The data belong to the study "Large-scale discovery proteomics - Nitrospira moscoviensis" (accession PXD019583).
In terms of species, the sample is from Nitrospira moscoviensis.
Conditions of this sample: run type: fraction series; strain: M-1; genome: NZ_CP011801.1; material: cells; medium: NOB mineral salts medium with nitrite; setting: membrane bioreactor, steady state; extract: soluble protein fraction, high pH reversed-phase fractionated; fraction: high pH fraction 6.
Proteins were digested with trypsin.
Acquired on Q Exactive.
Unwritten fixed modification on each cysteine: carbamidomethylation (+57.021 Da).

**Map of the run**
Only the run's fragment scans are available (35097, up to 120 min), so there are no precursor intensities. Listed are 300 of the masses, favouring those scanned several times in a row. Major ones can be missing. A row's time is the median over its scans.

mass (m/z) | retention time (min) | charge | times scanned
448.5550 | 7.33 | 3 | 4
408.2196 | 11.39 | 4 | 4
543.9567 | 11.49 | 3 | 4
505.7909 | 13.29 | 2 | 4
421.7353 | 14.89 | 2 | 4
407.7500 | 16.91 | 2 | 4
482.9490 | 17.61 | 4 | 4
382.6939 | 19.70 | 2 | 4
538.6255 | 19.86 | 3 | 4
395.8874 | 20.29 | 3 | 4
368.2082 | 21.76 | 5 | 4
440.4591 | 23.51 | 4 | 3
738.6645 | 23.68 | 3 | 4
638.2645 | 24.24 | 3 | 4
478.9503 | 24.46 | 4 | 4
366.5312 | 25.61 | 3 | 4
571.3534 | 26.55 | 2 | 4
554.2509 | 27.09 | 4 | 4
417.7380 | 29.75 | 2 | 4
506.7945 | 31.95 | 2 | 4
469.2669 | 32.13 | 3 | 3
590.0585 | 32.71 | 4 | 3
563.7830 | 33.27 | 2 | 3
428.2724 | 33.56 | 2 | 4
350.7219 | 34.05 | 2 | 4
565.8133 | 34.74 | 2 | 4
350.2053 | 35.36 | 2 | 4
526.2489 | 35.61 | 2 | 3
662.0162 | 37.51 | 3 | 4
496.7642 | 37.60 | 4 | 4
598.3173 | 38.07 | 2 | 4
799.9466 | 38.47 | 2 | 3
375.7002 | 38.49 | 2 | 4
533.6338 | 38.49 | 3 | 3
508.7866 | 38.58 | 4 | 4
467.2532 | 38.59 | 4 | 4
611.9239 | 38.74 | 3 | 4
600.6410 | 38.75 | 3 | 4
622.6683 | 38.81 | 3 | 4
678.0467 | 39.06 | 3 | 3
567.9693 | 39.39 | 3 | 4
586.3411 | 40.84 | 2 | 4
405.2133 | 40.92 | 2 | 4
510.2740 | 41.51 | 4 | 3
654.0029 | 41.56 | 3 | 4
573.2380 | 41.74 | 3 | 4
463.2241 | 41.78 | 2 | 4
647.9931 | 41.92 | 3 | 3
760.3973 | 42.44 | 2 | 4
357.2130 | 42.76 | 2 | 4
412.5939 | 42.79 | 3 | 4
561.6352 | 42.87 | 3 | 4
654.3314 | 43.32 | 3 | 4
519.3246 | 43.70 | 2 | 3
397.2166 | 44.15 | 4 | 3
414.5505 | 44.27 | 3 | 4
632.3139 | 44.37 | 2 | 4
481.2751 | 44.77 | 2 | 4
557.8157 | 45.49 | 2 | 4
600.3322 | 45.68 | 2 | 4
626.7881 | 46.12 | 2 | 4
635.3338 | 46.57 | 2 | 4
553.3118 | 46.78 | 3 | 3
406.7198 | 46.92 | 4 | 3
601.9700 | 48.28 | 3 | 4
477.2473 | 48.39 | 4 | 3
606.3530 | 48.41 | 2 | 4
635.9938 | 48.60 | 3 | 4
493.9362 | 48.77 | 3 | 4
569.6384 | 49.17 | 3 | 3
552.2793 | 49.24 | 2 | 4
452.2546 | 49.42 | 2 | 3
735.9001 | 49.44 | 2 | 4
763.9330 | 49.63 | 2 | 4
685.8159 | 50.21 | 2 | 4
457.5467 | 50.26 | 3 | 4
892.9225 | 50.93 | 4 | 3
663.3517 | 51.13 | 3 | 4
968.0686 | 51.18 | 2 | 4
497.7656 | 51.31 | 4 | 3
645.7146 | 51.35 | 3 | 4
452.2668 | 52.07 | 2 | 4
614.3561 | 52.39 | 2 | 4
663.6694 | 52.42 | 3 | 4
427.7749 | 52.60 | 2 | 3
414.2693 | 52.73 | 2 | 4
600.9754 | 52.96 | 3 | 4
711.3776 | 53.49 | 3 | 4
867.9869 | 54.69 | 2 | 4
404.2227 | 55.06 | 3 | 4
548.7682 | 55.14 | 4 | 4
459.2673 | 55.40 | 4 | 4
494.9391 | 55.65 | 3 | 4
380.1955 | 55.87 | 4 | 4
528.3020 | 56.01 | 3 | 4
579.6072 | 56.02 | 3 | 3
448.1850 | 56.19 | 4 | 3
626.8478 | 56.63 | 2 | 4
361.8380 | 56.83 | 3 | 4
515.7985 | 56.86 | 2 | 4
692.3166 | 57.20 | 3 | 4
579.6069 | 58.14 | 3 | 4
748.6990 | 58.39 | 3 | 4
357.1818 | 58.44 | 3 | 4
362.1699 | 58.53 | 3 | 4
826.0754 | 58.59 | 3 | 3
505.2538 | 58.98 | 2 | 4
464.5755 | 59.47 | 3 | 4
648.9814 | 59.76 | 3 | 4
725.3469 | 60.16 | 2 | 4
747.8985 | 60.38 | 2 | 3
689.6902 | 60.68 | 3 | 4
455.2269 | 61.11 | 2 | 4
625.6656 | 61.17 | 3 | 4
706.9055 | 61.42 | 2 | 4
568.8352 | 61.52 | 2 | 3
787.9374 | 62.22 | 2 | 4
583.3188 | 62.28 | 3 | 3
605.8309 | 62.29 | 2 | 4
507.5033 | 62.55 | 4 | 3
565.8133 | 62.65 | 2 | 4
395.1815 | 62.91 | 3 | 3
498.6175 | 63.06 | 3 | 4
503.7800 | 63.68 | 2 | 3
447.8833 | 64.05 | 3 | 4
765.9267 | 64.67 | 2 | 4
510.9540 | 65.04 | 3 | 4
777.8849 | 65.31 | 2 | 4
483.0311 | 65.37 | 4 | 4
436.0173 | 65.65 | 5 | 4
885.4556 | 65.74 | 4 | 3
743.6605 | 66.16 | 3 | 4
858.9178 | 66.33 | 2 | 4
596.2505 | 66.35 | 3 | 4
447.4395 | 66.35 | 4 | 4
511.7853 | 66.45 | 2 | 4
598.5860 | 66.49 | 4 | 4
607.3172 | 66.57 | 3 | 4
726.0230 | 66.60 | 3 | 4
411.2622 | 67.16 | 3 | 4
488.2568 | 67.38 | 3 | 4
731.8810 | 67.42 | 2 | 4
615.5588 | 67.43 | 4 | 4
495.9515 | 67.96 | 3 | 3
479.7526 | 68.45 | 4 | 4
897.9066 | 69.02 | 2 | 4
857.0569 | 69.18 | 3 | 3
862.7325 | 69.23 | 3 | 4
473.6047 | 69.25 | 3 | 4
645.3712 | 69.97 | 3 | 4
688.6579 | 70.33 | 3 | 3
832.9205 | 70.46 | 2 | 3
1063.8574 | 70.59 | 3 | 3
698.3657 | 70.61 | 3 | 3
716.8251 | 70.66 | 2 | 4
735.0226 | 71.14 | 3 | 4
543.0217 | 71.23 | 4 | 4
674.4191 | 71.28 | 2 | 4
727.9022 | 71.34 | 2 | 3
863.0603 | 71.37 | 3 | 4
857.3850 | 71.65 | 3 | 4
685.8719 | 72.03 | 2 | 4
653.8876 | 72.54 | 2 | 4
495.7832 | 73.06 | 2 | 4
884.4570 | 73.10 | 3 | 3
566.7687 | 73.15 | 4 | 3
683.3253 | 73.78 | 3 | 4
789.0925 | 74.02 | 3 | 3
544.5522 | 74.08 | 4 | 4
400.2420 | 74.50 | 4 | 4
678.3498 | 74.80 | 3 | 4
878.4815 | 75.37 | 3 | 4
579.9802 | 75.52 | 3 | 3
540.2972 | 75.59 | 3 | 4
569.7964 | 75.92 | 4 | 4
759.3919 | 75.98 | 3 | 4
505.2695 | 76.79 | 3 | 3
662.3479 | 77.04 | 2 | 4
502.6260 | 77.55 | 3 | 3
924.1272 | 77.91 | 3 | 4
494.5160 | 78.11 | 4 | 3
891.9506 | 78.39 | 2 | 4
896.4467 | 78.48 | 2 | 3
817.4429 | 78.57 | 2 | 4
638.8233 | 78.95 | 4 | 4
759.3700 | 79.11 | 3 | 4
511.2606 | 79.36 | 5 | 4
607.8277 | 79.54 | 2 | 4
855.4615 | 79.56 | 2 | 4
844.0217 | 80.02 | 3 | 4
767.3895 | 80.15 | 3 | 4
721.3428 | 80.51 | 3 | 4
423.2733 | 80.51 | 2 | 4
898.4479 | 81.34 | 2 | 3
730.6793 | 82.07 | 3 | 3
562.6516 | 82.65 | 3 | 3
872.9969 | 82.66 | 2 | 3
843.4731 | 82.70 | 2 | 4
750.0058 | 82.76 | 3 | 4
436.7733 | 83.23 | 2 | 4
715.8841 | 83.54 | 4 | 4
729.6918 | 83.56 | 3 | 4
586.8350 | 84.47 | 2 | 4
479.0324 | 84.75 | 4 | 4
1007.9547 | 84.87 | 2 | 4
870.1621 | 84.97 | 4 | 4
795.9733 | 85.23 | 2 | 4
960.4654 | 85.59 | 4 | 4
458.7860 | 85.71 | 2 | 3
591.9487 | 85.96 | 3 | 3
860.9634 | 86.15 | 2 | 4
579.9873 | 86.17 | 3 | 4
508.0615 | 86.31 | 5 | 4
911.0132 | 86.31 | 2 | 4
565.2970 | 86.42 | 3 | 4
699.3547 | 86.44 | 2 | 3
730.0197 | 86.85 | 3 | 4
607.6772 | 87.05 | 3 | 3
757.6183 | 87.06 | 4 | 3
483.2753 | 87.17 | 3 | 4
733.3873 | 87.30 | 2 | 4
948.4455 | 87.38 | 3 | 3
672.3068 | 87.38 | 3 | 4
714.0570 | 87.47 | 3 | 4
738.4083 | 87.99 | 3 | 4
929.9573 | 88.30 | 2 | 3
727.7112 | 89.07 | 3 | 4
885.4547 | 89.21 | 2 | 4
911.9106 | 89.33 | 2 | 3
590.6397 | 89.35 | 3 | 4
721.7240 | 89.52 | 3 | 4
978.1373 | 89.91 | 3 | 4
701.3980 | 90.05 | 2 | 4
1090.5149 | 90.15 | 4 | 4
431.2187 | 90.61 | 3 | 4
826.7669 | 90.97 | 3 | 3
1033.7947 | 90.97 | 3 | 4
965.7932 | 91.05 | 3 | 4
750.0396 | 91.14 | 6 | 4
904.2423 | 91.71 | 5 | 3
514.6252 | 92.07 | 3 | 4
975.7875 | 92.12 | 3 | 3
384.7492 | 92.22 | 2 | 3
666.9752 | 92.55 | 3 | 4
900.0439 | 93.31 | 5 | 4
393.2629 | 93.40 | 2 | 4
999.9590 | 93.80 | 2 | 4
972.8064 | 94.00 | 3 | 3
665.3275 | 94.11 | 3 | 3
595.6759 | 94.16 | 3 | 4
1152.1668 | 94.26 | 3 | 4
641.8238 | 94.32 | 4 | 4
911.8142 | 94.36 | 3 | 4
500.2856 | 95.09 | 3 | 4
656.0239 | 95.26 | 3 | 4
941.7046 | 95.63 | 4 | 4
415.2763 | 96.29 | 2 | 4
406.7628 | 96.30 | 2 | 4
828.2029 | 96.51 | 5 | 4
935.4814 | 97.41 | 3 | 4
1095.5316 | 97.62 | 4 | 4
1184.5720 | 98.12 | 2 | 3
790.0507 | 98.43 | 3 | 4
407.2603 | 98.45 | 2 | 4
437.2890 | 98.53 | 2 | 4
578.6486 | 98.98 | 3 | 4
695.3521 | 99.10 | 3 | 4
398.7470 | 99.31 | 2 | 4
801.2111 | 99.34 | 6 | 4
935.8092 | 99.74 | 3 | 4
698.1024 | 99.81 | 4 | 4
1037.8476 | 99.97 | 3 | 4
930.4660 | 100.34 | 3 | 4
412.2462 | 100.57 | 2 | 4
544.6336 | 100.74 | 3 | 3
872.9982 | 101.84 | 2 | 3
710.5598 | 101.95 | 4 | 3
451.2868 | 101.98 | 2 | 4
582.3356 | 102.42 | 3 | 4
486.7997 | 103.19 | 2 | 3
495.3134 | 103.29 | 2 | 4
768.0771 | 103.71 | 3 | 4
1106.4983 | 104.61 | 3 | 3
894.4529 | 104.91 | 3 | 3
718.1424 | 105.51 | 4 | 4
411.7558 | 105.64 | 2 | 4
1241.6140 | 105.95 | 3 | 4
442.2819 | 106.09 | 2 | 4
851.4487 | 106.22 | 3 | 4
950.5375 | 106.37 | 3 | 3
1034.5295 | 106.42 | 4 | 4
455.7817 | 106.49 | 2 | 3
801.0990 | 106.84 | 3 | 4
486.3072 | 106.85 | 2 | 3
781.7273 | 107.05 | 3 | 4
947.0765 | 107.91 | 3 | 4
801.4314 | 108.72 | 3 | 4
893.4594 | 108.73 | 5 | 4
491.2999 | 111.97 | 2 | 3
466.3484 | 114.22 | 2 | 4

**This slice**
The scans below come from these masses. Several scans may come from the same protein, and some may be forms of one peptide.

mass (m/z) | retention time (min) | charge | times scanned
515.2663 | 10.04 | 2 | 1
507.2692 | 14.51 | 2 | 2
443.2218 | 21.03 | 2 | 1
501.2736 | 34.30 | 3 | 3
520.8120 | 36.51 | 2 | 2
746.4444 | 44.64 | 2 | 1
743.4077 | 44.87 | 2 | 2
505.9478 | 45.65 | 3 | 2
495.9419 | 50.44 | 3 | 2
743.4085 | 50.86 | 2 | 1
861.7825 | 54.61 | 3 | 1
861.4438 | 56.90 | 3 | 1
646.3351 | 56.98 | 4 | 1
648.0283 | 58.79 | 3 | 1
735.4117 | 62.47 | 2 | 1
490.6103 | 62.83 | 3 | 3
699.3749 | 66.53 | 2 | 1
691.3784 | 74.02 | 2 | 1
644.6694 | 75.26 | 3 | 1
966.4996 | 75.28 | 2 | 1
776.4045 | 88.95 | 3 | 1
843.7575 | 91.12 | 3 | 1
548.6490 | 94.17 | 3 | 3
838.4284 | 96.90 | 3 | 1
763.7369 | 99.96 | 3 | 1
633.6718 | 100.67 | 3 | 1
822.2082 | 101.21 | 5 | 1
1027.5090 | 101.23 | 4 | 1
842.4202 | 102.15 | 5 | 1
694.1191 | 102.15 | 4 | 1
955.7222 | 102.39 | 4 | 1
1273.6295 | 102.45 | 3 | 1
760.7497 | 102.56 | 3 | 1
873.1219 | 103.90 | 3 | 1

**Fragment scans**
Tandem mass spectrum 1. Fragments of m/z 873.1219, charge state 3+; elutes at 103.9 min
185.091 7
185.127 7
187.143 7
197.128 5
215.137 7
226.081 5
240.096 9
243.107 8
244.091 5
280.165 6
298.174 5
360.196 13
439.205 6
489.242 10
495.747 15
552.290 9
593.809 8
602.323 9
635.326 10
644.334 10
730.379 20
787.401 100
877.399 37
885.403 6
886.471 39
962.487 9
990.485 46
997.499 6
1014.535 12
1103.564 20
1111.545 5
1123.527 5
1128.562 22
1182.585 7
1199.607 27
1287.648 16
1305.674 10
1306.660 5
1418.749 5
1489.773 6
Top candidate: YREDELALLTTIANQVGGAIENAR (confidence 99%)
Annotated peaks: y8 (787.401), b8 (990.485), y9 (886.471), b7 (877.399), y12 (1199.607), y11 (1128.562), b9 (1103.564), y7 (730.379), b11-H2O (1287.648), b8^2+ (495.747), y3 (360.196), y10 (1014.535), y4 (489.242), b11-H2O^2+ (644.334), b11 (1305.674), y5 (602.323), b9^2+ (552.290), a8 (962.487), b10-H2O^2+ (593.809), internal-NQ (243.107), internal-LT (215.137), y12-NH3 (1182.585), internal-LA (185.127), internal-LT-CO (187.143), b13 (1489.773), y10-NH3 (997.499), b7^2+ (439.205), b12 (1418.749), internal-LT-H2O (197.128), internal-EN-H2O (226.081), internal-EN (244.091), y11-NH3 (1111.545)

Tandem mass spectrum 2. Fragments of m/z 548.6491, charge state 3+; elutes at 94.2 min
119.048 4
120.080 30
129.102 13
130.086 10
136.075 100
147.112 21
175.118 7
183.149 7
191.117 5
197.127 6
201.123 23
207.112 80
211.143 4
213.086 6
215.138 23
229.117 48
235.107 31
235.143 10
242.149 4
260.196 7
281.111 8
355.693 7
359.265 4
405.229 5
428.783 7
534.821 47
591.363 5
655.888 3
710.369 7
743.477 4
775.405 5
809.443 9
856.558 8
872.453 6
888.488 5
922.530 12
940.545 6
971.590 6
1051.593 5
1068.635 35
Top candidate: AYVEIPDIIRDVIK (confidence 99%)
Annotated peaks: imm Y (136.075), a2 (207.112), internal-VE (229.117), y9^2+ (534.821), y9 (1068.635), b2 (235.107), internal-VE-CO (201.123), y1 (147.112), y1-H2O (129.102), y1-NH3 (130.086), y7 (856.558), internal-IP-CO (183.149), y7^2+ (428.783), y2 (260.196), internal-PD (213.086), y8 (971.590), y10^2+ (591.363), y6 (743.477), internal-IP (211.143), y3 (359.265), y11^2+ (655.888)

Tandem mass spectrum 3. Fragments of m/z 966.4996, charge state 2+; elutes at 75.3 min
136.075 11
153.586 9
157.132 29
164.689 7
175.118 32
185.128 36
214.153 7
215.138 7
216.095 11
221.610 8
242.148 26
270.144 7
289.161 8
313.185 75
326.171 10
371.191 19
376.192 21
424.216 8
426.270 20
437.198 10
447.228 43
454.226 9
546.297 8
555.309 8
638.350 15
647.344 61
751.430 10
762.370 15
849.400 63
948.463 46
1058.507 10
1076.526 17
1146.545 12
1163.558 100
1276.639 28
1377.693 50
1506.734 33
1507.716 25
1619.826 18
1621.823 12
Top candidate: ALQLETLSQVSDTVASNR (confidence 99%)
Annotated peaks: y11 (1163.558), b3 (313.185), y8 (849.400), y6 (647.344), y13 (1377.693), y9 (948.463), y4 (447.228), b2 (185.128), y14 (1506.734), y1 (175.118), a2 (157.132), y12 (1276.639), internal-LQ (242.148), y3 (376.192), b4 (426.270), internal-QLE (371.191), y15 (1619.826), y10 (1076.526), b6-H2O (638.350), y7 (762.370), internal-SQ (216.095), y10-H2O (1058.507), b7-H2O (751.430), y5 (546.297), b5 (555.309), y2 (289.161), internal-LQ-CO (214.153), internal-TL (215.138)

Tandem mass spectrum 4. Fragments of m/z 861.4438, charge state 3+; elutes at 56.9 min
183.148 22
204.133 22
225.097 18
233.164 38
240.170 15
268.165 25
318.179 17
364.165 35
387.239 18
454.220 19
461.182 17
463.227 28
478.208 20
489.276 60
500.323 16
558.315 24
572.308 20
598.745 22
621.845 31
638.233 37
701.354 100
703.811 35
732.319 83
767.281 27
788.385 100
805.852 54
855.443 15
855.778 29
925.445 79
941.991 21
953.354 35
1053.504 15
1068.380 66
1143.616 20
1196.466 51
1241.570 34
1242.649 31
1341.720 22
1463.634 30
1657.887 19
Top candidate: N(deam)GKPFRIDTIVVSTQHSPDVTNR (confidence 80%)
Annotated peaks: y6 (701.354), y7 (788.385), y8 (925.445), y4 (489.276), y11 (1241.570), b11^2+ (621.845), precursor-NH3^3+ (855.778), y8^2+ (463.227), b10 (1143.616), b10^2+ (572.308), y8-H2O^2+ (454.220), b15 (1657.887), internal-HS (225.097), y9 (1053.504), precursor-H2O^3+ (855.443)

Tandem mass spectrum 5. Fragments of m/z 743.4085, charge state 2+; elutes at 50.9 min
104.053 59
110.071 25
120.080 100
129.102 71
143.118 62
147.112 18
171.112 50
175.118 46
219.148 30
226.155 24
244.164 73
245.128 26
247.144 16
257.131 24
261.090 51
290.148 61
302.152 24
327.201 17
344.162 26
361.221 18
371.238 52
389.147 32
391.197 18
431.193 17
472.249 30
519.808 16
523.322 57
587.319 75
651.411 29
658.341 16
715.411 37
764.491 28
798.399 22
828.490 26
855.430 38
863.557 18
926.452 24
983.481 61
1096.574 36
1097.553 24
Top candidate: GIMEQVIKPVM(ox)PK (confidence 99%)
Annotated peaks: y5 (587.319), y2 (244.164), y1-H2O (129.102), a2 (143.118), imm M (104.053), y5-CH4SO (523.322), b2 (171.112), y6 (715.411), internal-MEQ (389.147), y6-CH4SO (651.411), internal-PVM(ox) (344.162), y7 (828.490), b3 (302.152), y2-H2O (226.155), y3 (391.197), y1 (147.112), y3-CH4SO (327.201), b4 (431.193)

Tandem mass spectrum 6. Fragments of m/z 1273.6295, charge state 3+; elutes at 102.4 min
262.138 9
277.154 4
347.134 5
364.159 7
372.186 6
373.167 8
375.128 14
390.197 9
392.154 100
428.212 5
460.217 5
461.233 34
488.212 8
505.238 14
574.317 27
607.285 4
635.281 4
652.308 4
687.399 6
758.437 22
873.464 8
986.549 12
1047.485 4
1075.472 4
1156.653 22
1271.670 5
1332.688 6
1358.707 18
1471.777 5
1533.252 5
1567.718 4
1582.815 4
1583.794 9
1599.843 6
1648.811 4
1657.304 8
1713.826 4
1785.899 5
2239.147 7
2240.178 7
Top candidate: NNYLFTSESVTEGHPDKIADQISDGILDAIIAQDK as its M+1 isotope (confidence 99%)
Annotated peaks: b3 (392.154), y4 (461.233), y5 (574.317), y7 (758.437), y11 (1156.653), y13 (1358.707), b4 (505.238), b3-NH3 (375.128), y9 (986.549), y30^2+ (1583.794), y2 (262.138), y3 (390.197), y3-NH3 (373.167), y31^2+ (1657.304), b4-NH3 (488.212), y8 (873.464), a3 (364.159), y21 (2239.147), y15 (1599.843), y6 (687.399), y3-H2O (372.186), y17 (1785.899), y12 (1271.670), y14 (1471.777), internal-IADQ (428.212), y29^2+ (1533.252), y31-NH3^2+ (1648.811), internal-YL (277.154), y15-NH3 (1582.815), b5 (652.308), b5-NH3 (635.281)

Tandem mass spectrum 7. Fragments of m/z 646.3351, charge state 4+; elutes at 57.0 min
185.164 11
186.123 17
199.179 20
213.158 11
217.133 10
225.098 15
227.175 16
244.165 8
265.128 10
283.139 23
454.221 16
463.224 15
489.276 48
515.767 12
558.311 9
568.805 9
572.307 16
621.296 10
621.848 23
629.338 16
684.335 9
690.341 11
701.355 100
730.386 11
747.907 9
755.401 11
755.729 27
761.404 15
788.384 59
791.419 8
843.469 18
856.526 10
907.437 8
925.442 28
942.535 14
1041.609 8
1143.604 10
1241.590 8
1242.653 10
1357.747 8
Top candidate: N(deam)GKPFRIDTIVVSTQHSPDVTNR (confidence 75%)
Annotated peaks: y6 (701.355), y7 (788.384), y4 (489.276), y8 (925.442), b11^2+ (621.848), b3-H2O (283.139), internal-GK (186.123), internal-PFRID (629.338), y8-H2O^2+ (454.221), b10^2+ (572.307), y20^3+ (761.404), y8^2+ (463.224), internal-HS (225.098), b9^2+ (515.767), internal-PFRIDT (730.386), internal-IV-CO (185.164), internal-IV (213.158), y11^2+ (621.296), b10 (1143.604), b6-NH3 (684.335), y8-H2O (907.437), y11 (1241.590)

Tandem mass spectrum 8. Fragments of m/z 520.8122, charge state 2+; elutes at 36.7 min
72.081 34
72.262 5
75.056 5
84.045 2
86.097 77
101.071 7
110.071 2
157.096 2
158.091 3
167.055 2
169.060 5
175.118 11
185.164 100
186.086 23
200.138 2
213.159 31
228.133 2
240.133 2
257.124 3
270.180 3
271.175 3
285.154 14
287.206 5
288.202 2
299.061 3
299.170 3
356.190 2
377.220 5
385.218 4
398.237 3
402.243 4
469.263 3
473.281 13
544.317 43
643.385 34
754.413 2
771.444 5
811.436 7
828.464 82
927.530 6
Top candidate: LVGQVAANLR (confidence 99%)
Annotated peaks: a2 (185.164), y8 (828.464), imm L/I (86.097), y5 (544.317), imm V (72.081), y6 (643.385), b2 (213.159), internal-GQ (186.086), internal-VGQ (285.154), y4 (473.281), y1 (175.118), imm Q (101.071), y8-NH3 (811.436), y9 (927.530), y7 (771.444), y3 (402.243), y3-NH3 (385.218), y1-NH3 (158.091), b3 (270.180), y2-NH3 (271.175), internal-AAN (257.124), b4 (398.237), internal-QVA (299.170), imm Q-NH3 (84.045), internal-GQVA (356.190), internal-QV (228.133), y2 (288.202), y7-NH3 (754.413), internal-VG (157.096), internal-QV-CO (200.138)

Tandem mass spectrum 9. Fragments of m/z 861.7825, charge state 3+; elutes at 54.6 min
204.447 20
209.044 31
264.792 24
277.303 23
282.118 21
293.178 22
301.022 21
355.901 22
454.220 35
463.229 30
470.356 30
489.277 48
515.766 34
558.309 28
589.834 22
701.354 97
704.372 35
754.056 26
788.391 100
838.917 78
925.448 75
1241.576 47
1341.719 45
Top candidate: N(deam)GKPFRIDTIVVSTQHSPDVTNR as its M+1 isotope (confidence 85%)
Annotated peaks: y7 (788.391), y6 (701.354), y8 (925.448), y4 (489.277), y11 (1241.576), y8-H2O^2+ (454.220), b9^2+ (515.766), y8^2+ (463.229)

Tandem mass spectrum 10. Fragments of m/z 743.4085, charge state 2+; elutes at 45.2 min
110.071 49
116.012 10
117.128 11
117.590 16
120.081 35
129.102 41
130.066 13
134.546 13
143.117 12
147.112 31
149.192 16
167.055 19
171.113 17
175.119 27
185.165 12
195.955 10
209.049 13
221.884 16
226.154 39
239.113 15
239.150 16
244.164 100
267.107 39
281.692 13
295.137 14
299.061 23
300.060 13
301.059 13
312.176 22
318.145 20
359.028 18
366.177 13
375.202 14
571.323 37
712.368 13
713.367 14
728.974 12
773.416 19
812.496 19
Same precursor as scan 5, but 6 min earlier. A modification may sit on another residue here, which would move the fragments between the two sites. The peaks in common include that scan's b2, y1 and y2.
Top candidate: GIM(ox)EQVIKPVMPK (confidence 99%)
Annotated peaks: y2 (244.164), y1-H2O (129.102), y2-H2O (226.154), y5 (571.323), y1 (147.112), b3 (318.145), y7 (812.496), b2 (171.113), y3 (375.202), a2 (143.117)

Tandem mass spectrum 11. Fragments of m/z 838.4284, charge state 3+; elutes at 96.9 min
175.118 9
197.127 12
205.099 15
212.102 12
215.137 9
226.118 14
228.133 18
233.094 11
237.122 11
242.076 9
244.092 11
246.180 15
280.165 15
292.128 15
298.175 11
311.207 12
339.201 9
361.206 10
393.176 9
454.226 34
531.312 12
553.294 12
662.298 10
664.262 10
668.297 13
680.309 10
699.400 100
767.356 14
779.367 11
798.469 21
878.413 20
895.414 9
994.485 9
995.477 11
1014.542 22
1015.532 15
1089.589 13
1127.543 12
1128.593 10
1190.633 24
Top candidate: TMSFNVGYINPVTYQVPAGIDVK (confidence 90%)
Annotated peaks: y7 (699.400), internal-PAGID (454.226), y11 (1190.633), y8 (798.469), internal-IN (228.133), y19-NH3^2+ (1015.532), internal-PVT-H2O (280.165), a3 (292.128), y2 (246.180), a2 (205.099), internal-PAG (226.118), y10 (1089.589), internal-PV (197.127), internal-PAGIDV (553.294), y5 (531.312), internal-NP (212.102), b2 (233.094), internal-PVT (298.175), b6-H2O (662.298), y3 (361.206), b6 (680.309), internal-TYQ (393.176), internal-PAGI (339.201)

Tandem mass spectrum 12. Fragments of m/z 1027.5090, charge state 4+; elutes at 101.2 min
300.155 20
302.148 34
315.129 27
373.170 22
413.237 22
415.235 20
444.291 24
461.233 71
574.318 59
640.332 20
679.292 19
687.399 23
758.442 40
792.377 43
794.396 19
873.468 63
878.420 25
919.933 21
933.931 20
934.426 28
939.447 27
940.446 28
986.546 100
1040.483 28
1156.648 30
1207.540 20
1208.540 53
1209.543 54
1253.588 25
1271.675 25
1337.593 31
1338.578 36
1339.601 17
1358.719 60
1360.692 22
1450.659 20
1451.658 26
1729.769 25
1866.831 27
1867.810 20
Top candidate: MRNNYLFTSESVTEGHPDKIADQISDGILDAIIAQDK as its M+2 isotope (confidence 90%)
Annotated peaks: y9 (986.546), y4 (461.233), y8 (873.468), y13 (1358.719), y5 (574.318), b6 (792.377), y7 (758.442), y11 (1156.648), b8 (1040.483), b7 iso1 (940.446), b16^2+ iso1 (934.426), b7 (939.447), b16 (1866.831), internal-ADQ (315.129), b15 (1729.769), b22^2+ (1253.588), y12 (1271.675), y6 (687.399), internal-ILDA (413.237), y3-NH3 (373.170), internal-IAD (300.155), b16^2+ (933.931), b5 (679.292)

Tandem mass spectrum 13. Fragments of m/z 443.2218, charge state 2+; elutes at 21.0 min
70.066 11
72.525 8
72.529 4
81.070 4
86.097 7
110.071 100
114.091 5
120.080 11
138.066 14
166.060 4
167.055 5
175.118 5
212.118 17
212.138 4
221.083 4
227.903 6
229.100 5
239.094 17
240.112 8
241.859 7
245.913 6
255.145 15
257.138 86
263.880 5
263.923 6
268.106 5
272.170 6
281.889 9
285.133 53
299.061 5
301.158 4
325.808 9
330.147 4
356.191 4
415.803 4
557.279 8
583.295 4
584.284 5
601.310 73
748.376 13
Top candidate: HFPMTPR (confidence 99%)
Annotated peaks: imm H (110.071), a2 (257.138), y5 (601.310), b2 (285.133), y2-NH3 (255.145), y6 (748.376), imm F (120.080), imm P (70.066), y2 (272.170), y5-NH3 (584.284), y1 (175.118), internal-PM (229.100), y5^2+ (301.158), y5-H2O (583.295), internal-PMT (330.147), y3-NH3 (356.191)

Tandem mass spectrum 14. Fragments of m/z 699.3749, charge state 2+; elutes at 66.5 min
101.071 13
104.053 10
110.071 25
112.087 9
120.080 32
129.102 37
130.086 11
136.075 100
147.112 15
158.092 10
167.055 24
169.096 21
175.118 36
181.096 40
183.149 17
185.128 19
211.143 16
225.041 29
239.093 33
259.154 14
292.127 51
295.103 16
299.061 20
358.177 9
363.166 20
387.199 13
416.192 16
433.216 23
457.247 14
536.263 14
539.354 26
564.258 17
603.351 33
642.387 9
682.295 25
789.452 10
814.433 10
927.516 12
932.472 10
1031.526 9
Top candidate: YQAFVSVPIM(ox)VK (confidence 90%)
Annotated peaks: imm Y (136.075), b2 (292.127), y1-H2O (129.102), y5 (603.351), imm F (120.080), y5-CH4SO (539.354), b3 (363.166), y1 (147.112), internal-VPIM(ox) (457.247), imm Q (101.071), y1-NH3 (130.086), y7 (789.452), imm M (104.053), internal-PIM(ox) (358.177)

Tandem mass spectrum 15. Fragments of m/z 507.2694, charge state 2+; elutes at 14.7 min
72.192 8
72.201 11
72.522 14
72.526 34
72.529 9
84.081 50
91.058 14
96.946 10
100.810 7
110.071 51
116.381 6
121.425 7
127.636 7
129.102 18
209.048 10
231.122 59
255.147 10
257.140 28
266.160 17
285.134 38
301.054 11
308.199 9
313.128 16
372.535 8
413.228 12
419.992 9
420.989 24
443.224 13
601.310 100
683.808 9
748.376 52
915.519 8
Compared with scan 13, the neutral mass is about 128.10 Da heavier. Recurring here: that scan's y5 and y6. Shifted by that mass: scan 13's b2 to 413.228 (b3 here).
Top candidate: KHFPMTPR (confidence 90%)
Annotated peaks: y5 (601.310), y6 (748.376), imm H (110.071), imm K-NH3 (84.081), b2 (266.160), y7^2+ (443.224), b3 (413.228), y2-NH3 (255.147)

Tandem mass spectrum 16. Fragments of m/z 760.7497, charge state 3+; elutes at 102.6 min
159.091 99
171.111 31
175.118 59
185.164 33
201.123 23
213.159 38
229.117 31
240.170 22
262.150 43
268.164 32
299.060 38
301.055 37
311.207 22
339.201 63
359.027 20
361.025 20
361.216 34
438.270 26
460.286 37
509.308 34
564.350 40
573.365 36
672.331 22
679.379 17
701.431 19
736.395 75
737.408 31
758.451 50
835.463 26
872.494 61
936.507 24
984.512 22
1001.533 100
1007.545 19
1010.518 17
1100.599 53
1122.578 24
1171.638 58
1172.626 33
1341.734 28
Top candidate: LDWSVAPGIAVAVENGQIVVSR (confidence 99%)
Annotated peaks: y9 (1001.533), imm W (159.091), internal-APGI (339.201), y8 (872.494), y1 (175.118), y11 (1171.638), y10 (1100.599), y7 (758.451), y2 (262.150), internal-IV (213.159), y4 (460.286), y5 (573.365), y3 (361.216), internal-PGIAVA (509.308), internal-IV-CO (185.164), internal-VAP (268.164), b2 (229.117), internal-VA (171.111), y13 (1341.734), internal-PGIAV (438.270), a2 (201.123), b6 (672.331), y9-NH3 (984.512), y6 (701.431), b10 (1010.518)

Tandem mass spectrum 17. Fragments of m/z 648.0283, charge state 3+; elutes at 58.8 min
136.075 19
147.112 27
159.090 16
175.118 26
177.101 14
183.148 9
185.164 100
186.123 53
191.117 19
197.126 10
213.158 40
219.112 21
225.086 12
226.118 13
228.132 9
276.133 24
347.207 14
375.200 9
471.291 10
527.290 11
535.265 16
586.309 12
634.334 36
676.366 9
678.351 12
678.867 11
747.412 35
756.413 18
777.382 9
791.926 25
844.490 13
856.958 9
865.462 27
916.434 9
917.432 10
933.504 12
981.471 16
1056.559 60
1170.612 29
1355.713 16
Top candidate: IVFAGVGKNPDEIRDALK (confidence 90%)
Annotated peaks: a2 (185.164), y9 (1056.559), internal-GK (186.123), b2 (213.158), y14-H2O^2+ (747.412), y10 (1170.612), y1 (147.112), y16^2+ (865.462), y15^2+ (791.926), internal-FAG (276.133), internal-FA (219.112), internal-FA-CO (191.117), y14^2+ (756.413), y12 (1355.713), y7 (844.490), y16-NH3^2+ (856.958), internal-VFAG (375.200), internal-AGV (228.132)

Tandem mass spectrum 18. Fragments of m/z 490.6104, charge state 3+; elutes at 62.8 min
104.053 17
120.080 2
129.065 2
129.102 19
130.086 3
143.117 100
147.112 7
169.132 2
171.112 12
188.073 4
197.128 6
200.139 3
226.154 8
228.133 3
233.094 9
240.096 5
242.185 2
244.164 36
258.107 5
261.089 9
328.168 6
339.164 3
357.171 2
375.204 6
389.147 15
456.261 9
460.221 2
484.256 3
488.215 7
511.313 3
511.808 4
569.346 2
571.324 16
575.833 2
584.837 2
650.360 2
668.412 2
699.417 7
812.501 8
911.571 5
Compared with scan 5, this peptide measures about 15.99 Da lighter. Shared peaks include scan 5's b2, y1 and y2. Moved by the same mass: that scan's y3 to 375.204, y5 to 571.324, y6 to 699.417, y7 to 812.501.
Top candidate: GIMEQVIKPVMPK (confidence 99%)
Annotated peaks: a2 (143.117), y2 (244.164), y1-H2O (129.102), imm M (104.053), y5 (571.324), internal-MEQ (389.147), b2 (171.112), y4-H2O (456.261), internal-ME-CO (233.094), internal-ME (261.089), y2-H2O (226.154), y7 (812.501), y1 (147.112), y6 (699.417), internal-MEQV (488.215), internal-PVM (328.168), internal-PV (197.128), y3 (375.204), internal-EQ (258.107), y8 (911.571), internal-EQ-H2O (240.096), y9-NH3^2+ (511.808), internal-QV-CO (200.139), internal-QV (228.133), y1-NH3 (130.086), internal-PV-CO (169.132), y11^2+ (650.360), y10^2+ (584.837), internal-IK (242.185), y10-H2O^2+ (575.833)

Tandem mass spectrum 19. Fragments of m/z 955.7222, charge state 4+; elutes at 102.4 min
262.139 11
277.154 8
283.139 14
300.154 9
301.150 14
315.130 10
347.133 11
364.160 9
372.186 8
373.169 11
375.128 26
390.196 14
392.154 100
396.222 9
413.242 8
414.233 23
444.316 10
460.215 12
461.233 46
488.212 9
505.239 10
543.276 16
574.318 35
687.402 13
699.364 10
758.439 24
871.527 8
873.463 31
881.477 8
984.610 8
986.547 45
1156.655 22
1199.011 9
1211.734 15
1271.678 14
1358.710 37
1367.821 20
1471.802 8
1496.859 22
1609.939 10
Top candidate: NNYLFTSESVTEGHPDKIADQISDGILDAIIAQDK as its M+2 isotope (confidence 90%)
Annotated peaks: b3 (392.154), y4 (461.233), y9 (986.547), y13 (1358.710), y5 (574.318), y8 (873.463), b3-NH3 (375.128), y7 (758.439), y11 (1156.655), y3 (390.196), y12 (1271.678), y6 (687.402), y3-NH3 (373.169), y2 (262.139), b4 (505.239), internal-ADQ (315.130), b4-NH3 (488.212), internal-IAD (300.154), a3 (364.160), internal-YL (277.154), y3-H2O (372.186), y14 (1471.802)

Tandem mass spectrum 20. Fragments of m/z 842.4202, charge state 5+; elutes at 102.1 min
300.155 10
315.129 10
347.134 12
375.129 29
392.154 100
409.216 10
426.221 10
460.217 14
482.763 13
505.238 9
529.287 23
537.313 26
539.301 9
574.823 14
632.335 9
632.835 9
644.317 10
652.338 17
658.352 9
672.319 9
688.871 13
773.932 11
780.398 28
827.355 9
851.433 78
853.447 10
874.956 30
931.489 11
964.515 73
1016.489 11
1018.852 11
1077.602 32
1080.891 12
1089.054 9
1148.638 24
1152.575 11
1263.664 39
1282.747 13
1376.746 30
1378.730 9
Top candidate: NNYLFTSESVTEGHPDKIADQISDGILDAIIAQDKFSR (confidence 90%)
Annotated peaks: b3 (392.154), y7 (851.433), y8 (964.515), y11 (1263.664), y9 (1077.602), y16^2+ (874.956), y12 (1376.746), b3-NH3 (375.129), y6 (780.398), y4 (537.313), y10 (1148.638), y5 (652.338), y10^2+ (574.823), y12^2+ (688.871), y8^2+ (482.763), y32^3+ (1152.575), y17^2+ (931.489), y14^2+ (773.932), internal-IAD (300.155), y7^2+ (426.221), internal-ADQ (315.129), y3 (409.216), y9^2+ (539.301), b4 (505.238), y11^2+ iso1 (632.835), y11^2+ (632.335)

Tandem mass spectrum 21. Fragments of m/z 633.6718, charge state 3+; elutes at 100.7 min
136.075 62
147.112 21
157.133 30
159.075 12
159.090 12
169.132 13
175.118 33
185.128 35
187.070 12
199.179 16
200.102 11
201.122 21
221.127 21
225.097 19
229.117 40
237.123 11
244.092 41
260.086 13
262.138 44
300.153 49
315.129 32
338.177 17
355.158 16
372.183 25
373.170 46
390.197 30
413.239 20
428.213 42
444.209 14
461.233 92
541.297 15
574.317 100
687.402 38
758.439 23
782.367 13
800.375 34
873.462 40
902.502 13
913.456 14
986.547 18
Top candidate: IADQISDGILDAIIAQDK (confidence 99%)
Annotated peaks: y5 (574.317), y4 (461.233), b3 (300.153), y3-NH3 (373.170), y2 (262.138), b4 (428.213), internal-DQ (244.092), internal-LD (229.117), y8 (873.462), y6 (687.402), b2 (185.128), b8 (800.375), internal-ADQ (315.129), a2 (157.133), y3 (390.197), y3-H2O (372.183), y7 (758.439), internal-IS (201.122), y1 (147.112), internal-ILDA (413.239), y9 (986.547), b5 (541.297), y4-NH3 (444.209), b9 (913.456), internal-SDG (260.086), b8-H2O (782.367), internal-AD (187.070), internal-AD-CO (159.075), internal-AQ (200.102)

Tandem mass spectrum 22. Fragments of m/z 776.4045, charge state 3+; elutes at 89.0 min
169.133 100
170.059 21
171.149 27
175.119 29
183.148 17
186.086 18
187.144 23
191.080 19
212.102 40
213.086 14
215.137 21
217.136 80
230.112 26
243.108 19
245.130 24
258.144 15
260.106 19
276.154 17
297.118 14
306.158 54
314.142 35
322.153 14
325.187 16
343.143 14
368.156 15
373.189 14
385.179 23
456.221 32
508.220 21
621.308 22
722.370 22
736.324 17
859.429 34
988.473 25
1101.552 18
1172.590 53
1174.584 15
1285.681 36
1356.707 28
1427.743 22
Top candidate: LMQTIANQAAIAIEHTTLMEK (confidence 99%)
Annotated peaks: a2 (217.136), y10 (1172.590), y11 (1285.681), internal-ANQ (314.142), y7 (859.429), b4-H2O (456.221), y12 (1356.707), y8 (988.473), b2 (245.130), internal-ANQA (385.179), y6 (722.370), y13 (1427.743), y9 (1101.552), y2 (276.154), internal-EHT (368.156), y2-H2O (258.144), b3 (373.189)

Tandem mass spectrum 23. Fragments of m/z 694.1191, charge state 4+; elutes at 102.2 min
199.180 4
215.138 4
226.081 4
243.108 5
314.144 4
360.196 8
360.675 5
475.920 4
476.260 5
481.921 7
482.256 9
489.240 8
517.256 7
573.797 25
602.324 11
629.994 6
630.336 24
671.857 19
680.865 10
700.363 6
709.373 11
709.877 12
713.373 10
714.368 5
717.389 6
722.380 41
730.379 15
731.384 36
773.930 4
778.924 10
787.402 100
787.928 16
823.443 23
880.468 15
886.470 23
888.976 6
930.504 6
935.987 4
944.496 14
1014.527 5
Against scan 1, the neutral mass is about 156.10 Da heavier. Recurring here: that scan's y3, y4, y5, y7, y8, y9 and y10. Moved by the same mass, divided by the ion's charge: that scan's b7^2+ to 517.256 (b8^2+ here), b8^2+ to 573.797 (b9^2+ here), b9^2+ to 630.336 (b10^2+ here).
Top candidate: RYREDELALLTTIANQVGGAIENAR (confidence 99%)
Annotated peaks: y8 (787.402), b12-H2O^2+ (722.380), b12^2+ (731.384), b9^2+ (573.797), b10^2+ (630.336), y9 (886.470), b14^2+ (823.443), b11-H2O^2+ (671.857), b13^2+ (787.928), y7 (730.379), b15^2+ (880.468), b16^2+ (944.496), y5 (602.324), b11^2+ (680.865), b13-H2O^2+ (778.924), y4 (489.240), y3 (360.196), b8^2+ (517.256), b16^3+ (629.994), internal-NQ (243.108), b5^2+ (360.675), y10 (1014.527), internal-LT (215.138), internal-ANQ (314.144), b16-NH3^2+ (935.987)

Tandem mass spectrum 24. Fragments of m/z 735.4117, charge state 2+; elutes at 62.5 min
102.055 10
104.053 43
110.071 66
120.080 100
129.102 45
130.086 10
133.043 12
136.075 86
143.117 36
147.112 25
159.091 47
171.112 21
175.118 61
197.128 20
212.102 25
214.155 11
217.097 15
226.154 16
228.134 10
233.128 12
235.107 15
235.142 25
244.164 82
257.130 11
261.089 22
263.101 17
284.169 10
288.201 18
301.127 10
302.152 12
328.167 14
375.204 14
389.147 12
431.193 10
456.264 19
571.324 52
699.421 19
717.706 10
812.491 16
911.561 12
Same neutral mass as scan 18, at another charge and at about the same time. Shared peaks include scan 18's b2, y1, y2, y3, y5, y6 and y8.
Top candidate: GIMEQVIKPVMPK (confidence 99%)
Annotated peaks: y2 (244.164), y5 (571.324), y1-H2O (129.102), imm M (104.053), a2 (143.117), y1 (147.112), b2 (171.112), y6 (699.421), y4-H2O (456.264), y2-H2O (226.154), y3 (375.204), internal-PVM (328.167), b3 (302.152), internal-MEQ (389.147), y8 (911.561), imm E (102.055), b4 (431.193), y1-NH3 (130.086)

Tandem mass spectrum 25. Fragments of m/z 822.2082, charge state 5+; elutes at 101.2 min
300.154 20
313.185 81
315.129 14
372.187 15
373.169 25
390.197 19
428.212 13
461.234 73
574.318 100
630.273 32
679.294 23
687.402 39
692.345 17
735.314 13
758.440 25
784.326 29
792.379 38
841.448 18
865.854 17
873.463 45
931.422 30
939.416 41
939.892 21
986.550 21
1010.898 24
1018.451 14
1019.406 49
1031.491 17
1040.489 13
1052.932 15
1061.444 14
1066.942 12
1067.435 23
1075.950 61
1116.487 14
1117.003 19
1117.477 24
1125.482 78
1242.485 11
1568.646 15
Top candidate: MRNNYLFTSESVTEGHPDKIADQISDGILDAIIAQDK as its M+2 isotope (confidence 90%)
Annotated peaks: y5 (574.318), internal-IAQ (313.185), y4 (461.234), y8 (873.463), y6 (687.402), b6 (792.379), y7 (758.440), y3-NH3 (373.169), b5 (679.294), y9 (986.550), internal-IAD (300.154), y3 (390.197), y3-H2O (372.187), internal-ADQ (315.129), b8 (1040.489), internal-IADQ (428.212)

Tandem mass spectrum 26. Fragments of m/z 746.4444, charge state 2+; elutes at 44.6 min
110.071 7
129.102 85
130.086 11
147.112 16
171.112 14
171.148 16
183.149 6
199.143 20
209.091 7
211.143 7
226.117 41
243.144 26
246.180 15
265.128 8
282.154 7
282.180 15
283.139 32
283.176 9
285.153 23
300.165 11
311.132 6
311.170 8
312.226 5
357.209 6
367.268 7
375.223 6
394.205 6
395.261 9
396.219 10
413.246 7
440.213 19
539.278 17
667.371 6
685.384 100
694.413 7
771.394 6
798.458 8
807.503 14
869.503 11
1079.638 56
Top candidate: IGNKPIAIPGGVEVK (confidence 99%)
Annotated peaks: y7 (685.384), y1-H2O (129.102), y11 (1079.638), internal-NK (243.144), b3 (285.153), internal-PGGVE (440.213), internal-PGGVEV (539.278), y1 (147.112), y2 (246.180), internal-PIA (282.180), b2 (171.112), b8 (807.503), y9 (869.503), internal-GNK (300.165), y1-NH3 (130.086), b4-NH3 (396.219), internal-PIAI (395.261), y8 (798.458), internal-PGGV (311.170), b4 (413.246), internal-PI (211.143), b7 (694.413), y7-H2O (667.371), y3-H2O (357.209), internal-PI-CO (183.149), y3 (375.223)

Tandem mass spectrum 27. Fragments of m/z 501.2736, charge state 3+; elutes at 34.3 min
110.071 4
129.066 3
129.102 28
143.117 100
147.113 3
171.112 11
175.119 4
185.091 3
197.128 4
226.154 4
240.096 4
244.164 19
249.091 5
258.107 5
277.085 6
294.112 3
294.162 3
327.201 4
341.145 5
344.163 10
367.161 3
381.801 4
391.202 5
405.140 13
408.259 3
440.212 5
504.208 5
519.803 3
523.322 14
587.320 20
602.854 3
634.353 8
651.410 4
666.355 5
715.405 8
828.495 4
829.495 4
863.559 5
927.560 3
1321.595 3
Compared with scan 5, the neutral mass is about 16.00 Da heavier. Shared peaks include that scan's b2, y1, y2, y3, y5, y6 and y7.
Top candidate: GIM(ox)EQVIKPVM(ox)PK (confidence 99%)
Annotated peaks: a2 (143.117), y1-H2O (129.102), y5 (587.320), y2 (244.164), y5-CH4SO (523.322), internal-M(ox)EQ (405.140), b2 (171.112), internal-PVM(ox) (344.163), y11-CH4SO^2+ (634.353), y6 (715.405), internal-M(ox)E (277.085), internal-M(ox)EQV (504.208), internal-EQ (258.107), y11^2+ (666.355), y3 (391.202), internal-M(ox)E-CO (249.091), y7 iso1 (829.495), y7 (828.495), y6-CH4SO (651.410), internal-PV (197.128), y3-CH4SO (327.201), y2-H2O (226.154), internal-EQ-H2O (240.096), y1 (147.113), y9-NH3^2+ (519.803), y5^2+ (294.162), y8 (927.560)

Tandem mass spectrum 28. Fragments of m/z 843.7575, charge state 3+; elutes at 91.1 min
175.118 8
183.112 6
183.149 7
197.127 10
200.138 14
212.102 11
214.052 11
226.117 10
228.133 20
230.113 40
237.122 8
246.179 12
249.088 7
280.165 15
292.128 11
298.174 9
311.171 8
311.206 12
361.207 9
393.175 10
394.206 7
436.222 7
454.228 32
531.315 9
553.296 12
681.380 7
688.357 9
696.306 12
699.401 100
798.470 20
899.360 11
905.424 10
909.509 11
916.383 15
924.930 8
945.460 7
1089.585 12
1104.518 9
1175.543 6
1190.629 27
Compared with scan 11, this peptide measures about 15.99 Da heavier. The peaks in common include that scan's y2, y3, y5, y7, y8, y10 and y11. Moved by the same mass: that scan's b2 to 249.088, b6 to 696.306.
Top candidate: TM(ox)SFNVGYINPVTYQVPAGIDVK (confidence 90%)
Annotated peaks: y7 (699.401), internal-PAGID (454.228), y11 (1190.629), y8 (798.470), internal-IN (228.133), internal-PVT-H2O (280.165), b8 (916.383), internal-IN-CO (200.138), y10 (1089.585), internal-PAGIDV (553.296), y2 (246.179), b6 (696.306), internal-YQ (292.128), internal-NP (212.102), b8-NH3 (899.360), y9-NH3 (909.509), internal-PAG (226.117), internal-PV (197.127), internal-TYQ (393.175), y5 (531.315), y3 (361.207), internal-PVT (298.174), internal-NPV (311.171), y7-H2O (681.380), b2 (249.088)

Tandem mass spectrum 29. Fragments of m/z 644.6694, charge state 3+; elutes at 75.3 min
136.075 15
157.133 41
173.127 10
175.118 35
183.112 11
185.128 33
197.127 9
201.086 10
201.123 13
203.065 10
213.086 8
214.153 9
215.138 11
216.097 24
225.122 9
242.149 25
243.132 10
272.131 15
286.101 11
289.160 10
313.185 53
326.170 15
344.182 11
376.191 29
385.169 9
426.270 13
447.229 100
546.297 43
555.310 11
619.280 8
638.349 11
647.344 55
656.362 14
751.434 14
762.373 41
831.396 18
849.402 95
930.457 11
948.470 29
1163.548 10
The same neutral mass as scan 3, in a different charge state and at about the same time. The peaks in common include scan 3's y3, y4, y5, y6, y7, y8, y9 and y11.
Top candidate: ALQLETLSQVSDTVASNR (confidence 99%)
Annotated peaks: y4 (447.229), y8 (849.402), y6 (647.344), b3 (313.185), y5 (546.297), a2 (157.133), y7 (762.373), y1 (175.118), b2 (185.128), y3 (376.191), y9 (948.470), internal-LQ (242.149), internal-SQ (216.097), y8-H2O (831.396), y2-NH3 (272.131), internal-LET-H2O (326.170), b7-H2O (751.434), b6 (656.362), b4 (426.270), internal-LS (201.123), b6-H2O (638.349), y9-H2O (930.457), internal-LS-H2O (183.112), internal-LET (344.182), b5 (555.310), internal-TL (215.138), internal-LS-CO (173.127), internal-SD (203.065), y2 (289.160), y11 (1163.548), internal-LE (243.132), internal-LE-H2O (225.122), internal-TL-H2O (197.127), internal-LQ-CO (214.153)

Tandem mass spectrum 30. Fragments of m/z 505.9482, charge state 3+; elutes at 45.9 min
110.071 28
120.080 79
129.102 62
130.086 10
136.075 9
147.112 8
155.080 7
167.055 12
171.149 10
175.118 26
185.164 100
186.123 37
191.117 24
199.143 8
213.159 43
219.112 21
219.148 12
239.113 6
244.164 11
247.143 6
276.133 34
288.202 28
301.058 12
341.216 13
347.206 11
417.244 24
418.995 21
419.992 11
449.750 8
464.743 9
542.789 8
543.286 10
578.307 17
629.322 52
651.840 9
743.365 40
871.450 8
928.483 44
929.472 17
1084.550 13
Top candidate: IVFAGVGKNPDEIR as its M+1 isotope (confidence 99%)
Annotated peaks: a2 (185.164), imm F (120.080), y5 (629.322), y8 (928.483), b2 (213.159), y6 (743.365), internal-GK (186.123), internal-FAG (276.133), y2 (288.202), y1 (175.118), y3 (417.244), internal-FA-CO (191.117), internal-FA (219.112), y11^2+ (578.307), internal-VF-CO (219.148), y10^2+ iso1 (543.286), y12^2+ (651.840), y8^2+ (464.743), y10^2+ (542.789), internal-VF (247.143)

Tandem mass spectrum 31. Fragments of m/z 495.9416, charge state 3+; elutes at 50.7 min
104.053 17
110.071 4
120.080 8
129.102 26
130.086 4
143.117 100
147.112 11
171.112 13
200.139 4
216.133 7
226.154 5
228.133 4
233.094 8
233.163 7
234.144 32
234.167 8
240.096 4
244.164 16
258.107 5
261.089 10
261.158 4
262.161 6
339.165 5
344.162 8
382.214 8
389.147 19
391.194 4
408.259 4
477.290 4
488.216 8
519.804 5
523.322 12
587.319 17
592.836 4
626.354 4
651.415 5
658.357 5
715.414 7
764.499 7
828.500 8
Same neutral mass as scan 5, at another charge and at about the same time. Shared peaks include scan 5's b2, y1, y2, y5, y6 and y7.
Top candidate: GIMEQVIKPVM(ox)PK (confidence 99%)
Annotated peaks: a2 (143.117), y1-H2O (129.102), internal-MEQ (389.147), y5 (587.319), imm M (104.053), y2 (244.164), b2 (171.112), y5-CH4SO (523.322), y1 (147.112), internal-ME (261.089), y7 (828.500), internal-ME-CO (233.094), internal-PVM(ox) (344.162), internal-MEQV (488.216), y6 (715.414), y7-CH4SO (764.499), internal-EQ (258.107), y6-CH4SO (651.415), y9-NH3^2+ (519.804), y11^2+ (658.357), y2-H2O (226.154), internal-EQ-H2O (240.096), y10^2+ (592.836), internal-QV (228.133), internal-QV-CO (200.139), y11-CH4SO^2+ (626.354), y1-NH3 (130.086)

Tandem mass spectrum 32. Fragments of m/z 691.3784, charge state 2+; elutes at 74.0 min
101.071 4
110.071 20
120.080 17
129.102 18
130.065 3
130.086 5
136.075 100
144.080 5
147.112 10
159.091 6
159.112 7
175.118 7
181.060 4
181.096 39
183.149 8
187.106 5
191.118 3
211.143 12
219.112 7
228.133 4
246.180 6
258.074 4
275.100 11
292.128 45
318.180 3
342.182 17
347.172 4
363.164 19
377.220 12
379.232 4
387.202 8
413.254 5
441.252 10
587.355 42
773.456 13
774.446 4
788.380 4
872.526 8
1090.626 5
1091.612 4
Compared with scan 14, the neutral mass is about 15.99 Da lighter. Recurring here: scan 14's b2, b3 and y1. Shifted by that mass: that scan's y5 to 587.355, y7 to 773.456.
Top candidate: YQAFVSVPIMVK (confidence 99%)
Annotated peaks: imm Y (136.075), b2 (292.128), y5 (587.355), b3 (363.164), y1-H2O (129.102), internal-PIM (342.182), imm F (120.080), y7 (773.456), internal-PI (211.143), y3 (377.220), b2-NH3 (275.100), y1 (147.112), internal-VPIM (441.252), internal-PI-CO (183.149), y8 (872.526), internal-VS-CO (159.112), internal-AF (219.112), y2 (246.180), y10 (1090.626), internal-VS (187.106), y1-NH3 (130.086), imm Q (101.071), internal-QAF (347.172), internal-AFV (318.180), internal-AF-CO (191.118)

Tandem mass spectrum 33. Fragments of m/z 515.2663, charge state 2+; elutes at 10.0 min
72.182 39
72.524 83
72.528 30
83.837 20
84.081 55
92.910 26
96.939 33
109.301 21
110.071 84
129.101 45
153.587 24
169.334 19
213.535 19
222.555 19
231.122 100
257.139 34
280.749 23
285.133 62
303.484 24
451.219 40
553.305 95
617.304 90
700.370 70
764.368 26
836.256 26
Compared with scan 15, the neutral mass is about 15.99 Da heavier. Moved by the same mass, divided by the ion's charge: that scan's y5 to 617.304, y6 to 764.368, y7^2+ to 451.219.
Top candidate: KHFPM(ox)TPR (confidence 90%)
Annotated peaks: y5-CH4SO (553.305), y5 (617.304), imm H (110.071), imm K-NH3 (84.081), y7^2+ (451.219), y6 (764.368)

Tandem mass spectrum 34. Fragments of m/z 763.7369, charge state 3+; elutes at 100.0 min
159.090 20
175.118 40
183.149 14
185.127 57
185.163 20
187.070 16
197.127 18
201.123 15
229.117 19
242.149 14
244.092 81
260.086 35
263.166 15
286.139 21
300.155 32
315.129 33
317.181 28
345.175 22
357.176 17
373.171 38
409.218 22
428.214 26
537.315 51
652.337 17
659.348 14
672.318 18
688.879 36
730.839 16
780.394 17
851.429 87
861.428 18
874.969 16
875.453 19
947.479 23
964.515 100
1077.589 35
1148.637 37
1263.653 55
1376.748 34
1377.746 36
Relative to scan 21, this peptide measures about 390.20 Da heavier. Recurring here: scan 21's b2, b3 and b4. Shifted by that mass: that scan's y1 to 537.315 (y4 here), y2 to 652.337 (y5 here), y3 to 780.394 (y6 here), y4 to 851.429 (y7 here), y5 to 964.515 (y8 here).
Top candidate: IADQISDGILDAIIAQDKFSR (confidence 99%)
Annotated peaks: y8 (964.515), y7 (851.429), internal-DQ (244.092), b2 (185.127), y11 (1263.653), y4 (537.315), y1 (175.118), internal-ISDG (373.171), y10 (1148.637), y12 iso1 (1377.746), y12^2+ (688.879), y9 (1077.589), internal-SDG (260.086), y12 (1376.748), internal-ADQ (315.129), b3 (300.155), b4 (428.214), y8-NH3 (947.479), y3 (409.218), internal-DGI (286.139), internal-LD (229.117), y5 (652.337), y6 (780.394), internal-DQI (357.176), y16^2+ (874.969), internal-AD (187.070), internal-IS (201.123), internal-QI (242.149)

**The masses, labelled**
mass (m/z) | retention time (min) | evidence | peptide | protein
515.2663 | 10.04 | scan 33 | KHFPM(ox)TPR | metK
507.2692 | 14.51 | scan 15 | KHFPMTPR | metK
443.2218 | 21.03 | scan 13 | HFPMTPR | metK
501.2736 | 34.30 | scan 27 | GIM(ox)EQVIKPVM(ox)PK | metK
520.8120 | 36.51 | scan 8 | LVGQVAANLR | rplF
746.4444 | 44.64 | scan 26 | IGNKPIAIPGGVEVK | rplF
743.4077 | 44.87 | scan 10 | GIM(ox)EQVIKPVMPK | metK
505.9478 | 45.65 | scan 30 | IVFAGVGKNPDEIR as its M+1 isotope | lysA
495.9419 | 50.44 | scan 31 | GIMEQVIKPVM(ox)PK | metK
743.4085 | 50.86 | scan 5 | GIMEQVIKPVM(ox)PK | metK
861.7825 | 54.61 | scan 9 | N(deam)GKPFRIDTIVVSTQHSPDVTNR as its M+1 isotope | metK
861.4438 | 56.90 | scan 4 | N(deam)GKPFRIDTIVVSTQHSPDVTNR (uncertain) | metK, if the peptide is right
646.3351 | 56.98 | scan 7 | N(deam)GKPFRIDTIVVSTQHSPDVTNR (uncertain) | metK, if the peptide is right
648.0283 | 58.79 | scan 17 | IVFAGVGKNPDEIRDALK | lysA
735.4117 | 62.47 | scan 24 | GIMEQVIKPVMPK | metK
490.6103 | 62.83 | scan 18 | GIMEQVIKPVMPK | metK
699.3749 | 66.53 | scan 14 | YQAFVSVPIM(ox)VK | ANTAR domain-containing protein (A0A0K2GAP7)
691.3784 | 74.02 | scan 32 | YQAFVSVPIMVK | ANTAR domain-containing protein (A0A0K2GAP7)
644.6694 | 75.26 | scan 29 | ALQLETLSQVSDTVASNR | ANTAR domain-containing protein (A0A0K2GAP7)
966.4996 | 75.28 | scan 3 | ALQLETLSQVSDTVASNR | ANTAR domain-containing protein (A0A0K2GAP7)
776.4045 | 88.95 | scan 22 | LMQTIANQAAIAIEHTTLMEK | ANTAR domain-containing protein (A0A0K2GAP7)
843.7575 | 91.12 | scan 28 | TM(ox)SFNVGYINPVTYQVPAGIDVK | rplF
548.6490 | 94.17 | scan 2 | AYVEIPDIIRDVIK | metK
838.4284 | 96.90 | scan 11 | TMSFNVGYINPVTYQVPAGIDVK | rplF
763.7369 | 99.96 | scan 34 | IADQISDGILDAIIAQDKFSR | metK
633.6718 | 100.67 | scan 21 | IADQISDGILDAIIAQDK | metK
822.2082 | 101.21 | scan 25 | MRNNYLFTSESVTEGHPDKIADQISDGILDAIIAQDK as its M+2 isotope | metK
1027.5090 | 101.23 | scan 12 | MRNNYLFTSESVTEGHPDKIADQISDGILDAIIAQDK as its M+2 isotope | metK
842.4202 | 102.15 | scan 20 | NNYLFTSESVTEGHPDKIADQISDGILDAIIAQDKFSR | metK
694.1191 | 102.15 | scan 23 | RYREDELALLTTIANQVGGAIENAR | ANTAR domain-containing protein (A0A0K2GAP7)
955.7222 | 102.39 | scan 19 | NNYLFTSESVTEGHPDKIADQISDGILDAIIAQDK as its M+2 isotope | metK
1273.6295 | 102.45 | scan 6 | NNYLFTSESVTEGHPDKIADQISDGILDAIIAQDK as its M+1 isotope | metK
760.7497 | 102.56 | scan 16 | LDWSVAPGIAVAVENGQIVVSR | rplF
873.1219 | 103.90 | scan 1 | YREDELALLTTIANQVGGAIENAR | ANTAR domain-containing protein (A0A0K2GAP7)

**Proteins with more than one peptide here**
- Scans 1, 3, 14, 22, 23, 29 and 32: 5 peptides of ANTAR domain-containing protein (NITMOv2_1249, A0A0K2GAP7). These scans cover residues 128-139, 155-179, 188-205 and 331-351 of its 420 residues.
- Scans 2, 5, 6, 9, 10, 12, 13, 15, 18, 19, 20, 21, 24, 25, 27, 31, 33 and 34: 10 peptides of S-adenosylmethionine synthase (metK, A0A0K2G880). These scans cover residues 1-40, 62-75, 171-193, 198-210 and 329-336 of its 382 residues. Scans 4 and 7 may belong here too.
- Scans 8, 11, 16, 26 and 28: 4 peptides of Large ribosomal subunit protein uL6 (rplF, A0A0K2G9V7). These scans cover residues 4-18, 33-54, 102-124 and 140-149 of its 178 residues.
- Scans 17 and 30: 2 peptides of Diaminopimelate decarboxylase (lysA, A0A0K2G781). These scans cover residues 99-116 of its 420 residues.